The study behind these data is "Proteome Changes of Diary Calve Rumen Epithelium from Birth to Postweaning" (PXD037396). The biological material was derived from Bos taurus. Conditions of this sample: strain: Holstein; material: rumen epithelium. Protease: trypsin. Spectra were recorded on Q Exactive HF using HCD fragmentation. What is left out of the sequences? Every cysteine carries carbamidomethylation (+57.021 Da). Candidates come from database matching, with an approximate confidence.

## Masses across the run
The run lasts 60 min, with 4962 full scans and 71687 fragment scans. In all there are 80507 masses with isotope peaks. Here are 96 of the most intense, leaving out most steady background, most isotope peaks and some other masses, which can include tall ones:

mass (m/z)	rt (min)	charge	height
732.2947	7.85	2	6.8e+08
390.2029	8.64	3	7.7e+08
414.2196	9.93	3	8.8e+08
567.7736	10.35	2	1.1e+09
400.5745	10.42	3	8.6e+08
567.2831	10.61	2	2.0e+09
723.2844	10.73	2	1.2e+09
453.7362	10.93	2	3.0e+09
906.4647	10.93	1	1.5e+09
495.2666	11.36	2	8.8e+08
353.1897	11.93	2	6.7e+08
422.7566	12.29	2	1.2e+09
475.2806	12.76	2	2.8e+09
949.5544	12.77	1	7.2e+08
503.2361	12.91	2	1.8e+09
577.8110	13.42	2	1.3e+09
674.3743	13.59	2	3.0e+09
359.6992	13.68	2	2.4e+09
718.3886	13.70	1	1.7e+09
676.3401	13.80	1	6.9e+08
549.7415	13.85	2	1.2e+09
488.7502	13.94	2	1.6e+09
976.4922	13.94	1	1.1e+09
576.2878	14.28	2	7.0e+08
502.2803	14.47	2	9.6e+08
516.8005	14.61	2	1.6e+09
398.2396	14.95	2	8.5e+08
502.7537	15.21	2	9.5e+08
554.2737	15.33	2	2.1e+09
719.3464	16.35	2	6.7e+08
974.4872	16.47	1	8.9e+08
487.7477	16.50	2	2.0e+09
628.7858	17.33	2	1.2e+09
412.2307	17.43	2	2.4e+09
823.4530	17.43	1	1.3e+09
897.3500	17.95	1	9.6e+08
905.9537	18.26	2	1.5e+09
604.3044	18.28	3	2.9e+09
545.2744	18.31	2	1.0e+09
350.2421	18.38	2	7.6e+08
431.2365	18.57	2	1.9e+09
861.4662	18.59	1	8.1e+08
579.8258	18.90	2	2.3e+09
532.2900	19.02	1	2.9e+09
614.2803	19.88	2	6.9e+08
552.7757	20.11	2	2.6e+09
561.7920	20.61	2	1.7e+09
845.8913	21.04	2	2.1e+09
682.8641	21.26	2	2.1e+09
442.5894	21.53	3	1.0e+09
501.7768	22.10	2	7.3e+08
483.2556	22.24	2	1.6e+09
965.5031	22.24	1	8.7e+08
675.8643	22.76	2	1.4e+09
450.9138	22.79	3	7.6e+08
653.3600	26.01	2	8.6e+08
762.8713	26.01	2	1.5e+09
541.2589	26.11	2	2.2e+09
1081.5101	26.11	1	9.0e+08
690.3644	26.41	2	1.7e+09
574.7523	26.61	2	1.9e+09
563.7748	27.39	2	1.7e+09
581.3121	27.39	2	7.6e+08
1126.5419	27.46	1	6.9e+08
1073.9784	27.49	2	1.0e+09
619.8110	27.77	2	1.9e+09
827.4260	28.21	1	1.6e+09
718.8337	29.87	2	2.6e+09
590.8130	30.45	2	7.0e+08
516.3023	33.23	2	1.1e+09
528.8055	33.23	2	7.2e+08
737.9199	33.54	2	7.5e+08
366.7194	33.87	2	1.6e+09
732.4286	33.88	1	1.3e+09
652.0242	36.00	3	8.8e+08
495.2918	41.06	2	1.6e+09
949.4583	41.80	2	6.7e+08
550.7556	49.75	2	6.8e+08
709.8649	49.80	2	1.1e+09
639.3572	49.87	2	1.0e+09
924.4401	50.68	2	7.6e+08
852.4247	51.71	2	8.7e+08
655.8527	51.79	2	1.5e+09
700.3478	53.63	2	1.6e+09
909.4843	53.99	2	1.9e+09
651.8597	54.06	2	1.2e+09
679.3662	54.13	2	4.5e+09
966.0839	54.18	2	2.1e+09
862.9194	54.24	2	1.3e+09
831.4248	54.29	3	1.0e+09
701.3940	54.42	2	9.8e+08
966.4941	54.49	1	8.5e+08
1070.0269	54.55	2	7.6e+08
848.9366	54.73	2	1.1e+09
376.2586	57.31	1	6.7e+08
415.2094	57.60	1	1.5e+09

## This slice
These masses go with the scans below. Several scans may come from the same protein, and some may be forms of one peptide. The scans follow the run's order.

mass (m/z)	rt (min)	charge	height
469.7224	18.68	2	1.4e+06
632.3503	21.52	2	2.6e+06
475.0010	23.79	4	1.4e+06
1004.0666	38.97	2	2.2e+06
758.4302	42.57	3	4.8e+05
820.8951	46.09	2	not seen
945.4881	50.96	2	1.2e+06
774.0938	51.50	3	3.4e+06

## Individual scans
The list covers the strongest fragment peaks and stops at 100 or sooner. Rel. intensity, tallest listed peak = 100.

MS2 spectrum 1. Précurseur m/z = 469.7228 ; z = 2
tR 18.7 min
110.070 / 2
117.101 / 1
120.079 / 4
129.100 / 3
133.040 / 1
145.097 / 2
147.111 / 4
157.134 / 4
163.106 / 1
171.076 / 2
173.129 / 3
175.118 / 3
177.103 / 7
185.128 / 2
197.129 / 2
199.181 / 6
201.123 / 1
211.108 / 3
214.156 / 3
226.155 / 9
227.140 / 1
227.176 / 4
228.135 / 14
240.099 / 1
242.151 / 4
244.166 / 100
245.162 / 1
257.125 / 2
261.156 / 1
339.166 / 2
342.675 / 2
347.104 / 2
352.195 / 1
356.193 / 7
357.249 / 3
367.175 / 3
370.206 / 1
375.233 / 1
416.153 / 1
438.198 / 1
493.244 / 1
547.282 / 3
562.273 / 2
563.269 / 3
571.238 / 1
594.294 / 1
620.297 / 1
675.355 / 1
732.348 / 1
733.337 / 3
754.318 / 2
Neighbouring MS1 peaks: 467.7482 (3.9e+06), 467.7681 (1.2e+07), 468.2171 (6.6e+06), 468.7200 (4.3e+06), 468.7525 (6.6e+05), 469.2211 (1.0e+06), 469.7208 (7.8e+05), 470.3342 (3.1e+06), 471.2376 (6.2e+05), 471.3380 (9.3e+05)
Assigned peaks: [(120.079, "F immonium"), (147.111, "y1"), (157.134, "a2"), (185.128, "b2"), (261.156, "y2"), (594.294, "y5"), (754.318, "y6")]
Sequences that fit: {"ALCADFNK": "good"}
Protein: Translation initiation factor eIF2B subunit gamma (EIF2B3, A5PJI7)

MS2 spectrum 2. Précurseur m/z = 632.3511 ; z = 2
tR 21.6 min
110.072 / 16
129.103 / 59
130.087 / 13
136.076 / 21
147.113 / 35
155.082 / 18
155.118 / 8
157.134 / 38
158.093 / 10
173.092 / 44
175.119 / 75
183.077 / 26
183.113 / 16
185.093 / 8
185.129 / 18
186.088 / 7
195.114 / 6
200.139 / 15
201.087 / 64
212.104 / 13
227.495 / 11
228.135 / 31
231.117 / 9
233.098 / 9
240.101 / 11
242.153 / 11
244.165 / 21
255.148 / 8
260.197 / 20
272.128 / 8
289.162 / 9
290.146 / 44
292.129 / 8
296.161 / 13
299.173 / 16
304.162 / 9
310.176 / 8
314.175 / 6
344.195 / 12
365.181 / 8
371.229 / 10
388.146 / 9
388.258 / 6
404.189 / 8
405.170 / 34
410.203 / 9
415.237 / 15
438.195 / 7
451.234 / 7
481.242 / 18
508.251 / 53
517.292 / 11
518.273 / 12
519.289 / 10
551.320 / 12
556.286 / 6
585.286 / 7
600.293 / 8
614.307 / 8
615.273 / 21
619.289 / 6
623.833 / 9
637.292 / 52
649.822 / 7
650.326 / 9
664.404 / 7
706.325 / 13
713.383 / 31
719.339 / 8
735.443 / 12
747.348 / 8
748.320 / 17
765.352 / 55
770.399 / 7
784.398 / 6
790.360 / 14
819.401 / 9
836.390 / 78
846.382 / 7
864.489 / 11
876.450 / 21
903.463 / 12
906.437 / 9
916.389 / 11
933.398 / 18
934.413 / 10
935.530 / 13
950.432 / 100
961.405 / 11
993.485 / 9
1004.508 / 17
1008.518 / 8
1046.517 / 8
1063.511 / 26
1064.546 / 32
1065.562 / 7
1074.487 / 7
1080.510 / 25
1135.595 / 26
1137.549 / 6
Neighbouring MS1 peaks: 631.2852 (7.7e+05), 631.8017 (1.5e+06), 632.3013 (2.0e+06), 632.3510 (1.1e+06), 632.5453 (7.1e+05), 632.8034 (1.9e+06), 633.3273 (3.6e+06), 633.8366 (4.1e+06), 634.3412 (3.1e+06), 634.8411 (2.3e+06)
Assigned peaks: [(129.103, "y1-H2O"), (130.087, "y1-NH3"), (136.076, "Y immonium"), (147.113, "y1"), (260.197, "y2"), (551.320, "y4"), (600.293, "b5"), (623.833, "precursor-NH3++"), (664.404, "y5"), (713.383, "b6"), (1004.508, "b8"), (1135.595, "y9")]
Sequences that fit: {"KEENVLQYLK": "tentative", "KEENVLYQLK": "speculative", "VKENELQYLK": "speculative"}
Protein: Protein phosphatase 1 regulatory subunit 42 (PPP1R42, A0AAA9SF42), if the peptide is right
Another precursor seems to contribute: EALNAQEGFER (2+), giving y1 175.119, b2 201.087, y2 304.162, y3 451.234, y4 508.251, y5 637.292, y6 765.352, y7 836.390, y8 950.432, y9 1063.511

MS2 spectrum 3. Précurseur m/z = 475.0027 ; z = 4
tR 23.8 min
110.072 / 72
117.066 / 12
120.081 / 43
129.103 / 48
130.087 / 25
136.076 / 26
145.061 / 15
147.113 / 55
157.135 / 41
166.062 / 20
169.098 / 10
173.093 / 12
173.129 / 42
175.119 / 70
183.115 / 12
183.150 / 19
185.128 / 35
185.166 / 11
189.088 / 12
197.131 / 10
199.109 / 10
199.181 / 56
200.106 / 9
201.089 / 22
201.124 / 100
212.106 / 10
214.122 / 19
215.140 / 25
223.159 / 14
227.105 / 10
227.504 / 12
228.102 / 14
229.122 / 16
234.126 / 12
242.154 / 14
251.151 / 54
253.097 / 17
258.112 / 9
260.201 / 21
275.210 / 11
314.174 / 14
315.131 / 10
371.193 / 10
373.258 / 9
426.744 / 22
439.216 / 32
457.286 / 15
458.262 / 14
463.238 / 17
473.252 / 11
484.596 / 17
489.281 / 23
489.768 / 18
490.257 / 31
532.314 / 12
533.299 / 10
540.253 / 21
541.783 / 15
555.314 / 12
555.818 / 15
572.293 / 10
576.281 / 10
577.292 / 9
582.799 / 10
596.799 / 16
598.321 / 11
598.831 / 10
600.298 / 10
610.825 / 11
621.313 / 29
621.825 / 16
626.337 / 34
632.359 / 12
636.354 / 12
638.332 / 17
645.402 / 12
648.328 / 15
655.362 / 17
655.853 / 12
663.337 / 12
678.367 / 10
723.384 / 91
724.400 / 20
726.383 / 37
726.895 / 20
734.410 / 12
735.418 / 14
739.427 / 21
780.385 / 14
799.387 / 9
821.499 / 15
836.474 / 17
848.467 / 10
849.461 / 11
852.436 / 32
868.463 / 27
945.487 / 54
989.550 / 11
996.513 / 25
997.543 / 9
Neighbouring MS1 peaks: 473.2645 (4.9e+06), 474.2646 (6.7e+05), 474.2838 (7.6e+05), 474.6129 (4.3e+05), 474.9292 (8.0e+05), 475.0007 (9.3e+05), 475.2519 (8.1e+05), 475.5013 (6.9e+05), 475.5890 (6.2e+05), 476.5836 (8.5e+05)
Assigned peaks: [(110.072, "H immonium"), (117.066, "a2"), (129.103, "y1-H2O"), (130.087, "y1-NH3"), (145.061, "b2"), (147.113, "y1"), (228.102, "b3-H2O"), (260.201, "y2"), (315.131, "b4-H2O"), (426.744, "y8++"), (484.596, "y13+++"), (600.298, "b12++"), (621.313, "y11++"), (726.383, "y13++"), (868.463, "y16-NH3++"), (989.550, "y9")]
Sequences that fit: {"SGTSIPLHDHPGMHGILK": "good"}
Protein: 2-aminoethanethiol dioxygenase (ADO, G3MZK0)

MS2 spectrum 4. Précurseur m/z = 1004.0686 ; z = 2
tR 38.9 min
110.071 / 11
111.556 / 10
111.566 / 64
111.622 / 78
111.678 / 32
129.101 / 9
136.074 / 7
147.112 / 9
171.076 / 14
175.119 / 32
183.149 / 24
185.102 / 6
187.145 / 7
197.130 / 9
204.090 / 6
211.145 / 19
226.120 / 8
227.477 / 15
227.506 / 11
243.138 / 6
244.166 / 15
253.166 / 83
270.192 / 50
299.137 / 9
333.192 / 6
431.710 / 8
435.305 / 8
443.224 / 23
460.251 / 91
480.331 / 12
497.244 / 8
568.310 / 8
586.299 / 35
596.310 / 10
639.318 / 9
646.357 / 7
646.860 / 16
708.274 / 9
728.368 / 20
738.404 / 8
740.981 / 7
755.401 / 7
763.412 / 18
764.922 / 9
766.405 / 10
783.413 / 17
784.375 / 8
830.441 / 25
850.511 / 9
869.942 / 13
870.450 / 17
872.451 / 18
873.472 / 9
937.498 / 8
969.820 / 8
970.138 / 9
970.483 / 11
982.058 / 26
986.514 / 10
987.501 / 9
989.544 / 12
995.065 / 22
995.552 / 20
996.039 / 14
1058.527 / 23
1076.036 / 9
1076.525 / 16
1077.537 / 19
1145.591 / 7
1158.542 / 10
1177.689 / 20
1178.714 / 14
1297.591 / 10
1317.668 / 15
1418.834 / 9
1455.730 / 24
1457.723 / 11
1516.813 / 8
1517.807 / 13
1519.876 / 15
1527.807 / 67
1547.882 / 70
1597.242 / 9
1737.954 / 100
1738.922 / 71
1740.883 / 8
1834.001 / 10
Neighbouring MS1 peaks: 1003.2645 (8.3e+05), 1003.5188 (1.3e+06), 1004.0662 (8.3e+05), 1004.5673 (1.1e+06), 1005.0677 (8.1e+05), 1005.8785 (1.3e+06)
Assigned peaks: [(175.119, "y1"), (183.149, "PI-CO internal"), (211.145, "PI internal"), (253.166, "b2-NH3"), (270.192, "b2"), (443.224, "y4-NH3"), (460.251, "y4"), (480.331, "b4"), (755.401, "y14-H2O++"), (830.441, "y7"), (995.065, "precursor-H2O++"), (995.552, "precursor-NH3++"), (1145.591, "y10"), (1177.689, "b11"), (1317.668, "y12"), (1418.834, "b13"), (1527.807, "y14"), (1547.882, "b14"), (1737.954, "y16")]
Sequences that fit: {"LRPIPITASVEIQEPSTR": "firm"}
Protein: Integrin alpha-6 (ITGA6, A0AAA9SAT9)

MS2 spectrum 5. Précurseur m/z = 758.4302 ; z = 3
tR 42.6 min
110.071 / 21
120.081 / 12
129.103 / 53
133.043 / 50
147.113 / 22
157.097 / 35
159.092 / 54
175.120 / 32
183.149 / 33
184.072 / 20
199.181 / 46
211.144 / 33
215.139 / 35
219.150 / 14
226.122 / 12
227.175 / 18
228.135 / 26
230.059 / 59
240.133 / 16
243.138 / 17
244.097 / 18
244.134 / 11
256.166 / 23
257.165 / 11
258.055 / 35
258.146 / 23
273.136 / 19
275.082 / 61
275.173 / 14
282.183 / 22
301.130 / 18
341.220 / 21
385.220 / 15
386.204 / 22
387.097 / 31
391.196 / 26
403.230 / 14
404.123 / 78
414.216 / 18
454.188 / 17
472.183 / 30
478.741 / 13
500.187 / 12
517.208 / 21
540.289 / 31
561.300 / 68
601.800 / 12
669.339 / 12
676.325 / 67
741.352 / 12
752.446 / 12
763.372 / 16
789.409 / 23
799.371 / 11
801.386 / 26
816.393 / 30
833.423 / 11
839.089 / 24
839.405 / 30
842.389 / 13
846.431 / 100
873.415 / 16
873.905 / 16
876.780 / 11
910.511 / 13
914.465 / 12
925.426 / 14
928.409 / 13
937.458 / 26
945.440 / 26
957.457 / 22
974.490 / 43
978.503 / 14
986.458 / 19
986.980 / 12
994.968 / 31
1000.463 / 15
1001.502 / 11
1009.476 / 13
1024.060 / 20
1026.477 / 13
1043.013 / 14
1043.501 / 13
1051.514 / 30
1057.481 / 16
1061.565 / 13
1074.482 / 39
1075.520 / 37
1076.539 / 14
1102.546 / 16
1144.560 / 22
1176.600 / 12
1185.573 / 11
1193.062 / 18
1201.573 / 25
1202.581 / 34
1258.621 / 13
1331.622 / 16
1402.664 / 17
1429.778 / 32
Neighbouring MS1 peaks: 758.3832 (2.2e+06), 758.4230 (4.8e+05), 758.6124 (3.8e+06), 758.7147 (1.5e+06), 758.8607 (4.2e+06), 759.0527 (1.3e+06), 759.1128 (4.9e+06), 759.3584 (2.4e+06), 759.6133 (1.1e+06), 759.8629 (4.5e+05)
Assigned peaks: -
Sequences that fit: no confident match

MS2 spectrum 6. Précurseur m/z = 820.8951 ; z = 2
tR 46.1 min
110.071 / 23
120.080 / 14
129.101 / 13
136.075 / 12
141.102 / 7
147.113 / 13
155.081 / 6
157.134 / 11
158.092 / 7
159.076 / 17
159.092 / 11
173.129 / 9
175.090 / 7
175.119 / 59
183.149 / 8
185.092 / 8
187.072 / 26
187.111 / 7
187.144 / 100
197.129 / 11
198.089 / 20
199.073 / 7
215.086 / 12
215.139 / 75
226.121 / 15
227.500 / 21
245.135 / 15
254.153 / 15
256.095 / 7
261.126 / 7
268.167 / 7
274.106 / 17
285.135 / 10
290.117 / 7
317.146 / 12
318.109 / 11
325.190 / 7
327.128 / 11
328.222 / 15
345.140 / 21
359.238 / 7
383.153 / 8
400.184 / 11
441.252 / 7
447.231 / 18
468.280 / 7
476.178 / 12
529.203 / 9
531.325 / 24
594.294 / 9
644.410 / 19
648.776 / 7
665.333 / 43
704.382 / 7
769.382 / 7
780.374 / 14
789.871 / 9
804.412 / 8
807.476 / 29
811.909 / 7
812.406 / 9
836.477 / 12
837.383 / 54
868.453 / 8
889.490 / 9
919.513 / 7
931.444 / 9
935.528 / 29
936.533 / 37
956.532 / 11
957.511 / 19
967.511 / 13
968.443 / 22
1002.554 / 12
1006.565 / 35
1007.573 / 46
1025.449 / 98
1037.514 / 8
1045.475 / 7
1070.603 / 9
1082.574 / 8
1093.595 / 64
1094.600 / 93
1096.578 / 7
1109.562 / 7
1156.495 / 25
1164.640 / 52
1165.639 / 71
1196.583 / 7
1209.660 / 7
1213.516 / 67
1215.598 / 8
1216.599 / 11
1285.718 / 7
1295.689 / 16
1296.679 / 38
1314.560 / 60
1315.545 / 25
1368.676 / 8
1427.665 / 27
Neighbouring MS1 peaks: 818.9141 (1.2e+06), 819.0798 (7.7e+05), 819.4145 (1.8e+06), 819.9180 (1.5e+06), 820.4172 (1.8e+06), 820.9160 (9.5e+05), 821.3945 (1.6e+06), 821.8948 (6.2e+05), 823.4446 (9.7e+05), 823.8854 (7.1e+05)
Assigned peaks: [(136.075, "Y immonium"), (158.092, "y1-NH3"), (159.076, "b2"), (175.119, "y1"), (198.089, "b3-H2O"), (290.117, "MAS internal"), (317.146, "a4"), (318.109, "GEM internal"), (327.128, "b4-H2O"), (345.140, "b4"), (359.238, "y3"), (476.178, "b5"), (529.203, "b6-H2O"), (531.325, "y5"), (644.410, "y6"), (807.476, "y7"), (935.528, "y8"), (936.533, "y8 13C"), (1006.565, "y9"), (1007.573, "y9 13C"), (1093.595, "y10"), (1094.600, "y10 13C"), (1164.640, "y11"), (1165.639, "y11 13C"), (1295.689, "y12")]
Sequences that fit: {"ASGEMASAQYITAALR picked at isotope +1": "good"}
Protein: Ubiquitin carboxyl-terminal hydrolase 14 (USP14, Q0IIF7)

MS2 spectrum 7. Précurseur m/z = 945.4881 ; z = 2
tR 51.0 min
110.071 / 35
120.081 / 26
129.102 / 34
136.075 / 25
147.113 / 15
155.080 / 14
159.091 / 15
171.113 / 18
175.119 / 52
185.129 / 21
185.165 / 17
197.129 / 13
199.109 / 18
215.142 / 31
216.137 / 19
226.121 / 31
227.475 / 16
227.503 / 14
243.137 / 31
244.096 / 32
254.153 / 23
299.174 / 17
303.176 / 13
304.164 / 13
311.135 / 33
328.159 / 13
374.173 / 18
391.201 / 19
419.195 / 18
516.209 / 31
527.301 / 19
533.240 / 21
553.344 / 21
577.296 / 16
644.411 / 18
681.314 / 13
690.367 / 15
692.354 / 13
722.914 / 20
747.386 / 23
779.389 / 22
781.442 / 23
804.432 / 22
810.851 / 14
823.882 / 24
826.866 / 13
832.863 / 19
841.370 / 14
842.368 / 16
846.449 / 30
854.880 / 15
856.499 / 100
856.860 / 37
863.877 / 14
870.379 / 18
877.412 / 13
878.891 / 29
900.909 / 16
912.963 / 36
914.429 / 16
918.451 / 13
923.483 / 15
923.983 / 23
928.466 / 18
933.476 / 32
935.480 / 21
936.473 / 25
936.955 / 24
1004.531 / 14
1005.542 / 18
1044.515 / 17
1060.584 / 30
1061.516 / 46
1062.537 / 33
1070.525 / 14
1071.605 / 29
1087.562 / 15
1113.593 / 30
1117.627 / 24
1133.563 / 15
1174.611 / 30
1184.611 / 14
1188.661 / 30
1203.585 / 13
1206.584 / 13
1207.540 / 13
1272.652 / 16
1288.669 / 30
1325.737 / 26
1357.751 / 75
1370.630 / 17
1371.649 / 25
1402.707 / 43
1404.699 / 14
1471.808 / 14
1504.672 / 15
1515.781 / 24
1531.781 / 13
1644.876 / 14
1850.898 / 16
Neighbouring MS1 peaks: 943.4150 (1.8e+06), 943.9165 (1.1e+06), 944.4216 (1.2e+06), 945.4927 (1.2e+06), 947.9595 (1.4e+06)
Assigned peaks: [(129.102, "y1-H2O"), (136.075, "Y immonium"), (147.113, "y1"), (171.113, "a2"), (199.109, "b2"), (391.201, "a4"), (419.195, "b4"), (516.209, "b5-NH3"), (533.240, "b5"), (690.367, "y6"), (747.386, "y7"), (846.449, "y8"), (914.429, "b9-NH3"), (936.473, "precursor-H2O++"), (1044.515, "b10"), (1060.584, "y10"), (1357.751, "y13"), (1471.808, "y14")]
Sequences that fit: {"PTGYNPSITIVGTLEAEK": "fair"}
Protein: Integrin alpha-6 (ITGA6, A0AAA9SAT9), if the peptide is right

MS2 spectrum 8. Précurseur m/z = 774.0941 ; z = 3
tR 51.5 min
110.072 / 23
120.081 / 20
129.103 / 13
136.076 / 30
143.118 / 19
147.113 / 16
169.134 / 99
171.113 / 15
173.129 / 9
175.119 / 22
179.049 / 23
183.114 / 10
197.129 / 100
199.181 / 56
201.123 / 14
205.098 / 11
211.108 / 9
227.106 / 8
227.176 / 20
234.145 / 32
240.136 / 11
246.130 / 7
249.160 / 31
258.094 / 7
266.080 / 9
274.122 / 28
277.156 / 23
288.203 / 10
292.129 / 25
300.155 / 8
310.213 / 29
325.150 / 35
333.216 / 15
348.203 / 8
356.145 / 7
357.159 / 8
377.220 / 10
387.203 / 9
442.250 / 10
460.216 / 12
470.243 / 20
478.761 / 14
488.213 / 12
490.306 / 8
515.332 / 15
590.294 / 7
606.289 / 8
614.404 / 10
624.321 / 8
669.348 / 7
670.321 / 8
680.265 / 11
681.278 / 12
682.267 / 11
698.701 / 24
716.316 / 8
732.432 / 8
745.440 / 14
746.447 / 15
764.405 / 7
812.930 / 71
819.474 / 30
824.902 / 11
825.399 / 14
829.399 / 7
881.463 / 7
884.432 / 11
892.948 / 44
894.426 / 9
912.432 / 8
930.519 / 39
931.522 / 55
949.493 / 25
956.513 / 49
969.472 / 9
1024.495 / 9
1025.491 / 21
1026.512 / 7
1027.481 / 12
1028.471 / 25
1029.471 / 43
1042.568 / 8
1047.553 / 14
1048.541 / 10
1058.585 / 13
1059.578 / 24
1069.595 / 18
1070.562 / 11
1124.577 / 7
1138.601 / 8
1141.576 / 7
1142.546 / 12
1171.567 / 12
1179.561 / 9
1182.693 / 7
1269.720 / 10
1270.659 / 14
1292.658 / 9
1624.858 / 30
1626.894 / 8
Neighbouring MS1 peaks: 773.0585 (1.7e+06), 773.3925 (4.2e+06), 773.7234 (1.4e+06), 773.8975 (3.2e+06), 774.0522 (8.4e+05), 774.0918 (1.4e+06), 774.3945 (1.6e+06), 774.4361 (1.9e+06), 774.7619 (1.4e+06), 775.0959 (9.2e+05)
Assigned peaks: [(110.072, "H immonium"), (129.103, "y1-H2O"), (147.113, "y1"), (199.181, "a2"), (227.176, "b2"), (234.145, "y2"), (310.213, "LPV internal"), (333.216, "y3"), (356.145, "PEE internal"), (470.243, "y9-NH3++"), (478.761, "y9++"), (669.348, "PEESLI internal"), (698.701, "y19+++"), (732.432, "y7"), (764.405, "y14++"), (812.930, "y15++"), (884.432, "y16-NH3++"), (892.948, "y16++"), (949.493, "y17++"), (956.513, "y9"), (1047.553, "y19++"), (1069.595, "y10"), (1138.601, "b10"), (1182.693, "y11"), (1269.720, "y12"), (1624.858, "y15")]
Sequences that fit: {"LLPVICPEESLIHSSAQIVSK": "firm"}
Protein: Translation initiation factor eIF2B subunit gamma (EIF2B3, A5PJI7)

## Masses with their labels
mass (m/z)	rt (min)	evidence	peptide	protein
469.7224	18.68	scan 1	ALCADFNK	EIF2B3
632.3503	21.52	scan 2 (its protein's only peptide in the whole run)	KEENVLQYLK (only a guess)	PPP1R42, if the peptide is right (rests on one peptide)
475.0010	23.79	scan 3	SGTSIPLHDHPGMHGILK	ADO
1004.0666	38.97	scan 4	LRPIPITASVEIQEPSTR	ITGA6
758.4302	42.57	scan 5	not assigned	-
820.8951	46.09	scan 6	ASGEMASAQYITAALR picked at isotope +1	USP14
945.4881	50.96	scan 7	PTGYNPSITIVGTLEAEK (uncertain)	ITGA6, if the peptide is right
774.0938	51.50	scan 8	LLPVICPEESLIHSSAQIVSK	EIF2B3

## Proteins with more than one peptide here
- Scans 1 and 8: 2 peptides of Translation initiation factor eIF2B subunit gamma (EIF2B3, A5PJI7). These scans cover residues 62-69 and 330-350 of its 452 residues.